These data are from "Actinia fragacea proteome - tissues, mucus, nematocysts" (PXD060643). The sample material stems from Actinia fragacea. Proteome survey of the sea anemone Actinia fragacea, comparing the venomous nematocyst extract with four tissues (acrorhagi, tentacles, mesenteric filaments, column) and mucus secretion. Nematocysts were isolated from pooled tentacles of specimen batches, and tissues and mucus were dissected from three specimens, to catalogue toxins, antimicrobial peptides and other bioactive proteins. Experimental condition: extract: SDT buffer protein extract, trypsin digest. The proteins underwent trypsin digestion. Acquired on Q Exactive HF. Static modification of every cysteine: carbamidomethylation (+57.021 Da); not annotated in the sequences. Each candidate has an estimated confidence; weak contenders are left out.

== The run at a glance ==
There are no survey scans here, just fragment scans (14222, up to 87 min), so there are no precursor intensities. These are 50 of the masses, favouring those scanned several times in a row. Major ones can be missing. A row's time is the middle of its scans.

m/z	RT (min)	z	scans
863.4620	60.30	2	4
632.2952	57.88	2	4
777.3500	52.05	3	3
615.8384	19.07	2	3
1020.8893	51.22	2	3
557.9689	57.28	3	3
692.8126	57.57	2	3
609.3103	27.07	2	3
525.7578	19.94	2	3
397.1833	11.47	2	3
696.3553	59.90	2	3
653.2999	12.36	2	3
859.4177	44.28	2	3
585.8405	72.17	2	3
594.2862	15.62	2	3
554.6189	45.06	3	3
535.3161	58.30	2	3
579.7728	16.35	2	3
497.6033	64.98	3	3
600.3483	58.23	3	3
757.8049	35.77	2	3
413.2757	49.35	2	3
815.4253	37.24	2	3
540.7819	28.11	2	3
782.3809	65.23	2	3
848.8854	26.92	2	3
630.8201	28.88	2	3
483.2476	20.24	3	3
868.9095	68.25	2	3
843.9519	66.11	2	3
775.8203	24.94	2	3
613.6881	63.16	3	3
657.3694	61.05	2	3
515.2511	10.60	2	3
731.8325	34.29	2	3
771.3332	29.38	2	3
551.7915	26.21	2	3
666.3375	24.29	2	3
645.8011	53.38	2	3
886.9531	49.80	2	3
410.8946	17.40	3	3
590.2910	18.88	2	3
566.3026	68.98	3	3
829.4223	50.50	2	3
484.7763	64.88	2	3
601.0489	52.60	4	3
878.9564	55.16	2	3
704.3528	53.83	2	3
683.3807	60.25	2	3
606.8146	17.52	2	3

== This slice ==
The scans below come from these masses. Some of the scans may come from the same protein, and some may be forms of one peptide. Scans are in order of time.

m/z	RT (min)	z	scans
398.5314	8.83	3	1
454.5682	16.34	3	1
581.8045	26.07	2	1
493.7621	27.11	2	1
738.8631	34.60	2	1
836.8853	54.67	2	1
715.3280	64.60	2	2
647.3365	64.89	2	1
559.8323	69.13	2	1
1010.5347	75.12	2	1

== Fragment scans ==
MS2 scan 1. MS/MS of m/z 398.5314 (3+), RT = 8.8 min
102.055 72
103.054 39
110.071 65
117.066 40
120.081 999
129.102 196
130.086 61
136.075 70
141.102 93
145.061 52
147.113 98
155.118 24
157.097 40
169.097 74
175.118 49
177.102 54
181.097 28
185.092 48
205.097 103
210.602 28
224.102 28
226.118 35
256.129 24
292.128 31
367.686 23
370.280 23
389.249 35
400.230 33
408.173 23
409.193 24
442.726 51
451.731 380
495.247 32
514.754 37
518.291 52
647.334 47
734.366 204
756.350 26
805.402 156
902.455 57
Peptide: FGSPASEENKK
Probability: 0.99
Protein: SAP domain-containing ribonucleoprotein-like (LOC116306151, A0A6P8IY28, Actinia tenebrosa)
Interpreted peaks:
y1	147.113
y3	389.249
y4	518.291
y5	647.334
y6	734.366
y6^2+	367.686
y7	805.402
y8	902.455
y8^2+	451.731
y9^2+	495.247
b2	205.097
b3	292.128
y1-H2O	129.102
y1-NH3	130.086
y8-H2O^2+	442.726
y10-H2O^2+	514.754
a2	177.102
internal-GS-CO	117.066
internal-PA-CO	141.102
internal-GS	145.061
internal-SP-CO	157.097
internal-PA	169.097
internal-SP	185.092
internal-SPA	256.129
E immonium	102.055
F immonium	120.081

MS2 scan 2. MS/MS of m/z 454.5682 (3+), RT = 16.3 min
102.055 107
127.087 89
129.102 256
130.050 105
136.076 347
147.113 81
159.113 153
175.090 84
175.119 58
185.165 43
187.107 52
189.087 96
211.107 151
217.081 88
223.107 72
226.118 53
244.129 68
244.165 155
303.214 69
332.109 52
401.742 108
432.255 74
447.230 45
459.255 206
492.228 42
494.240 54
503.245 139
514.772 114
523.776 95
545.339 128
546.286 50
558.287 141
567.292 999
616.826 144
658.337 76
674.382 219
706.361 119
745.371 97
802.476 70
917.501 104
Peptide: [Acetyl]-SVSEDKELERK
Probability: 0.99
Protein: Calcyphosin-like protein (LOC116299150, A0A6P8ICR7, Actinia tenebrosa)
Interpreted peaks:
y1	147.113
y2	303.214
y3	432.255
y4	545.339
y5	674.382
y6	802.476
y6^2+	401.742
y7	917.501
y7^2+	459.255
y8^2+	523.776
y9^2+	567.292
y10^2+	616.826
b1	130.050
y1-H2O	129.102
y8-H2O^2+	514.772
y9-H2O^2+	558.287
b2-H2O	211.107
a1	102.055
internal-VS-CO	159.113
internal-VS	187.107
internal-SE-CO	189.087
internal-SE	217.081
internal-DK	244.129
internal-SED	332.109

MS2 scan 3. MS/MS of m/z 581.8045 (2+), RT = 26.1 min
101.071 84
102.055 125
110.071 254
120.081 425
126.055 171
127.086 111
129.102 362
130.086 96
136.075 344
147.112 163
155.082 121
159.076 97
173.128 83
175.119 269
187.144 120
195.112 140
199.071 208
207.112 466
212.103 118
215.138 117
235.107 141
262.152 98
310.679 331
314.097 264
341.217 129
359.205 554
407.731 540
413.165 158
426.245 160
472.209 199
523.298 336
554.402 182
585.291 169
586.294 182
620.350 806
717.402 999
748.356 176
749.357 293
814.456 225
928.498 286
Peptide: SFGGPPPPPPGR
Probability: 0.99
Protein: Basic proline-rich protein-like (LOC116296730, A0A6P8I7J9, Actinia tenebrosa)
Interpreted peaks:
y1	175.119
y4	426.245
y5	523.298
y6	620.350
y6^2+	310.679
y7	717.402
y7^2+	359.205
y8	814.456
y8^2+	407.731
y10	928.498
b2	235.107
a2	207.112
internal-GP-CO	127.086
internal-GP	155.082
internal-PP	195.112
internal-GGP	212.103
F immonium	120.081

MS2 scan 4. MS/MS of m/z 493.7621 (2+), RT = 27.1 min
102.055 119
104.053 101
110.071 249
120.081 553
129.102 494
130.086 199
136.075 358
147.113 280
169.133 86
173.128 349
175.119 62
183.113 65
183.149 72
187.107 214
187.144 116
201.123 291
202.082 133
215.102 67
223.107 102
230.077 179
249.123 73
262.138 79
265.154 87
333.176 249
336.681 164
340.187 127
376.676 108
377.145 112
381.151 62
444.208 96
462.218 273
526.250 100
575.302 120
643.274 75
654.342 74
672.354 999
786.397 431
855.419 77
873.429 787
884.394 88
Peptide: KGEEIPGEK
Probability: 0.35
Protein: Sphingosine-1-phosphate phosphatase 2-like (LOC116287559, A0A6P8H3B3, Actinia tenebrosa), if the peptide is right
Interpreted peaks:
y1	147.113
y3	333.176
y6	672.354
y6^2+	336.681
b4	444.208
b6	654.342
y1-H2O	129.102
y1-NH3	130.086
internal-EIP	340.187
E immonium	102.055

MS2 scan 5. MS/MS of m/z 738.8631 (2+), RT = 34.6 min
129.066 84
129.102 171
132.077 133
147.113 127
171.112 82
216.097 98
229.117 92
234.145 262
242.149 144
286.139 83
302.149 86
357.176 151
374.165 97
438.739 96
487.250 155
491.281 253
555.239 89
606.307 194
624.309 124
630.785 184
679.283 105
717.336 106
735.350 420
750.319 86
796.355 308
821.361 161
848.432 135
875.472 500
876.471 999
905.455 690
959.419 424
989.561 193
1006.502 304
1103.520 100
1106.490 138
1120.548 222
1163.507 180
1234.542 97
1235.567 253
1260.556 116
Peptide: unknown

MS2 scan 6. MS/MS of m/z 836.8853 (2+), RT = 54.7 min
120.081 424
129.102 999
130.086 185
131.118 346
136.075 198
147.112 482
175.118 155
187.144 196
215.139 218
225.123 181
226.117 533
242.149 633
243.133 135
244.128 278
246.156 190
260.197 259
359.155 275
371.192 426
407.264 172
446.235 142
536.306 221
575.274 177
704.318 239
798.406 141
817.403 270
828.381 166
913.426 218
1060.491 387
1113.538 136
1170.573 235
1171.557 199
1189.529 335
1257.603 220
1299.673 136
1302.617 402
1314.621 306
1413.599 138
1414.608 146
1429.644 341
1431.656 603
Peptide: DKDGSGTVDFDEFIK
Probability: 0.99
Protein: Calcyphosin-like protein (LOC116299150, A0A6P8ICR7, Actinia tenebrosa)
Interpreted peaks:
y1	147.112
y2	260.197
y3	407.264
y4	536.306
y6	798.406
y7	913.426
y9	1113.538
y10	1170.573
y11	1257.603
y12	1314.621
y13	1429.644
b2	244.128
b3	359.155
y1-H2O	129.102
y1-NH3	130.086
b2-H2O	226.117
p-NH3^2+	828.381
F immonium	120.081

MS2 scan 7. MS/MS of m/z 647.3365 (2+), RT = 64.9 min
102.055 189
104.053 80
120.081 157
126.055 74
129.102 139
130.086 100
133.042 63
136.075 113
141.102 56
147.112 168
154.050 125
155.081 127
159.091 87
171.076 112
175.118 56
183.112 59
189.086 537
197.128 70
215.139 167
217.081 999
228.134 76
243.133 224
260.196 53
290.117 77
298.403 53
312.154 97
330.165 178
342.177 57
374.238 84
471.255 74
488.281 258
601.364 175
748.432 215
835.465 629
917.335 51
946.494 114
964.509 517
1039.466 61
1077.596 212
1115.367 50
Peptide: SEIESFLNNLK
Probability: 0.99
Protein: Uncharacterized protein LOC116288498 isoform X1 (LOC116288498, A0A6P8HF14, Actinia tenebrosa)
Interpreted peaks:
y1	147.112
y2	260.196
y3	374.238
y4	488.281
y5	601.364
y6	748.432
y7	835.465
y8	964.509
y9	1077.596
b2	217.081
b3	330.165
y1-H2O	129.102
y1-NH3	130.086
y4-NH3	471.255
y8-H2O	946.494
b3-H2O	312.154
a2	189.086
internal-EI-CO	215.139
internal-LN	228.134
internal-EI	243.133
internal-LNN	342.177
E immonium	102.055
F immonium	120.081

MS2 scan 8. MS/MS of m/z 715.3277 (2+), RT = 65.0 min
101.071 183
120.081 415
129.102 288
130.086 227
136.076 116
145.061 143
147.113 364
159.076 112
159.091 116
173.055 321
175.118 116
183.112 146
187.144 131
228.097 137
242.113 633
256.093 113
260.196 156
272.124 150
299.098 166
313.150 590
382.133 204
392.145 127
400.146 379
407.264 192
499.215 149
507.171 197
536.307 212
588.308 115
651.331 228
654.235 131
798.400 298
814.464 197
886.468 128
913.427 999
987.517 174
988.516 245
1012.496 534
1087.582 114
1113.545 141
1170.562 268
Relative to scan 6, this peptide measures about 243.12 Da lighter. Shared peaks include scan 6's y1, y2, y3, y4, y6, y7, y9 and y10.
Peptide: DGSGTVDFDEFIK
Probability: 0.99
Protein: Calcyphosin-like protein (LOC116299150, A0A6P8ICR7, Actinia tenebrosa)
Interpreted peaks:
y1	147.113
y2	260.196
y3	407.264
y4	536.307
y5	651.331
y6	798.400
y7	913.427
y8	1012.496
y9	1113.545
y10	1170.562
b2	173.055
y1-H2O	129.102
y1-NH3	130.086
b4-H2O	299.098
b5-H2O	400.146
b6-H2O	499.215
a2	145.061
internal-GT	159.076
internal-FDE	392.145
internal-DFDE	507.171
F immonium	120.081

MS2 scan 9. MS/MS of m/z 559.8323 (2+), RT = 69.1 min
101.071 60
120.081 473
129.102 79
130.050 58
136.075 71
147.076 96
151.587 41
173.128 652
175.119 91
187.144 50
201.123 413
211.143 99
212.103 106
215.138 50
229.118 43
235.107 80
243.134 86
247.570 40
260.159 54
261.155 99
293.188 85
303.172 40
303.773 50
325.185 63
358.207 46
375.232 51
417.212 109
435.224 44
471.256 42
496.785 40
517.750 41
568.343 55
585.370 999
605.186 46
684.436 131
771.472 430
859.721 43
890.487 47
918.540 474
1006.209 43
Peptide: SLFSVPLLSR
Probability: 0.99
Protein: Uncharacterized protein LOC116302509 (LOC116302509, A0A6P8IL43, Actinia tenebrosa)
Interpreted peaks:
y1	175.119
y3	375.232
y5	585.370
y5^2+	293.188
y6	684.436
y7	771.472
y8	918.540
b2	201.123
b4	435.224
y3-NH3	358.207
y5-NH3	568.343
b4-H2O	417.212
a2	173.128
internal-PL	211.143
internal-FS	235.107
F immonium	120.081

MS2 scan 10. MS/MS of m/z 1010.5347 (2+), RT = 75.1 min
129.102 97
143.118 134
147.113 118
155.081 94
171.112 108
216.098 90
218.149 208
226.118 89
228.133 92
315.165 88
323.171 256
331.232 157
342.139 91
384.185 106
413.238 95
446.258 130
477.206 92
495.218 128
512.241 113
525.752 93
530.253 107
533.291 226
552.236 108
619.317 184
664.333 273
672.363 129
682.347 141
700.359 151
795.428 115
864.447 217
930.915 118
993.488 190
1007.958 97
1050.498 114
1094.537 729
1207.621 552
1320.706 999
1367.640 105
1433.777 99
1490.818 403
Peptide: not identified

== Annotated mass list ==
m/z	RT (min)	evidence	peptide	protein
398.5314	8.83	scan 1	FGSPASEENKK	SAP domain-containing ribonucleoprotein-like (A0A6P8IY28)
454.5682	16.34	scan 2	[Acetyl]-SVSEDKELERK	Calcyphosin-like protein (A0A6P8ICR7)
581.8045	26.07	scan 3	SFGGPPPPPPGR	Basic proline-rich protein-like (A0A6P8I7J9)
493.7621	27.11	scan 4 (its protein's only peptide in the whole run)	KGEEIPGEK (only a guess)	Sphingosine-1-phosphate phosphatase 2-like (A0A6P8H3B3), if the peptide is right (rests on one peptide)
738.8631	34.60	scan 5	not assigned	-
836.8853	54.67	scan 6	DKDGSGTVDFDEFIK	Calcyphosin-like protein (A0A6P8ICR7)
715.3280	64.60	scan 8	DGSGTVDFDEFIK	Calcyphosin-like protein (A0A6P8ICR7)
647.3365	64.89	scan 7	SEIESFLNNLK	Uncharacterized protein LOC116288498 isoform X1 (A0A6P8HF14)
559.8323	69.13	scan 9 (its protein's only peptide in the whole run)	SLFSVPLLSR	Uncharacterized protein LOC116302509 (A0A6P8IL43) (rests on one peptide)
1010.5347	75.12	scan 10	not assigned	-

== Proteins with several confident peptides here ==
- Scans 2, 6 and 8: 3 peptides of Calcyphosin-like protein (LOC116299150, A0A6P8ICR7, Actinia tenebrosa). These scans cover residues 2-12 and 86-100 of its 206 residues.